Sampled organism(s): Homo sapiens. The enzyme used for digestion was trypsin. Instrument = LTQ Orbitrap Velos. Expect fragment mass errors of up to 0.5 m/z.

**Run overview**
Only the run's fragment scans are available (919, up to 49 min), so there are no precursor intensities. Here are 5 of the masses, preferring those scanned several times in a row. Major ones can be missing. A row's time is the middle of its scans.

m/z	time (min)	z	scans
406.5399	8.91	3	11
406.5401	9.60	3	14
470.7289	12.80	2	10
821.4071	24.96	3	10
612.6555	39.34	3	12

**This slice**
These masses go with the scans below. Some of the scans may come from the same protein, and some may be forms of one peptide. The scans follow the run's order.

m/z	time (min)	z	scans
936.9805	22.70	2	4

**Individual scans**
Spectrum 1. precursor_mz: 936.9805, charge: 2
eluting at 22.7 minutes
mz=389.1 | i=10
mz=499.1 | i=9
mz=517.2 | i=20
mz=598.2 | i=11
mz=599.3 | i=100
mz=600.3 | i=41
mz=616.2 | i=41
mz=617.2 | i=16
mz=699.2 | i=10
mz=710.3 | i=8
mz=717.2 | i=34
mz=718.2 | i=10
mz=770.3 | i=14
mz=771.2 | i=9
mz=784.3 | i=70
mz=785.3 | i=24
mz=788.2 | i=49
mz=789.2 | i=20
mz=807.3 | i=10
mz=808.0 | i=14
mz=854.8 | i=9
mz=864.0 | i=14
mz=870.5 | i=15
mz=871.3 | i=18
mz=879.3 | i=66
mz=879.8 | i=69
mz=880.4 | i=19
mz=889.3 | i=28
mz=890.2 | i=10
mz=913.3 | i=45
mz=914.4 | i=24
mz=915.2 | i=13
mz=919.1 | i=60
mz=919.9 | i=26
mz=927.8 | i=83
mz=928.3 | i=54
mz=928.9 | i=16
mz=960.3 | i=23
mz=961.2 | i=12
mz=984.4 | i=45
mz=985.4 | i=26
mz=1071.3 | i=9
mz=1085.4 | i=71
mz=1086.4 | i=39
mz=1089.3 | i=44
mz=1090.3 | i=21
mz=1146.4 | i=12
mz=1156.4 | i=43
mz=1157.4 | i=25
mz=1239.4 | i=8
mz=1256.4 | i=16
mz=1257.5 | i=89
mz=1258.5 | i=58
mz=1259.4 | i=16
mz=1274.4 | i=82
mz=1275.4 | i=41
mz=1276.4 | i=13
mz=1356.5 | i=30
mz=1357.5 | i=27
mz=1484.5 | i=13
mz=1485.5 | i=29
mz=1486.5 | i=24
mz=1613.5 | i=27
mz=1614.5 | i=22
Top hit: unknown

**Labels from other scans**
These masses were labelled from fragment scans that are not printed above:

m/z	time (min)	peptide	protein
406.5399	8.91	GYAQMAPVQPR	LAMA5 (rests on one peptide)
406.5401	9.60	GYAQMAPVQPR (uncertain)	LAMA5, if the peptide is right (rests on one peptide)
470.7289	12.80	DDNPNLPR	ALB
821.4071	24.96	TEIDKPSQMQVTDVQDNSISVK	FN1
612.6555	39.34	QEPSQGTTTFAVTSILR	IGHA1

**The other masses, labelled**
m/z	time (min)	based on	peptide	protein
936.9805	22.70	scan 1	unlabelled	-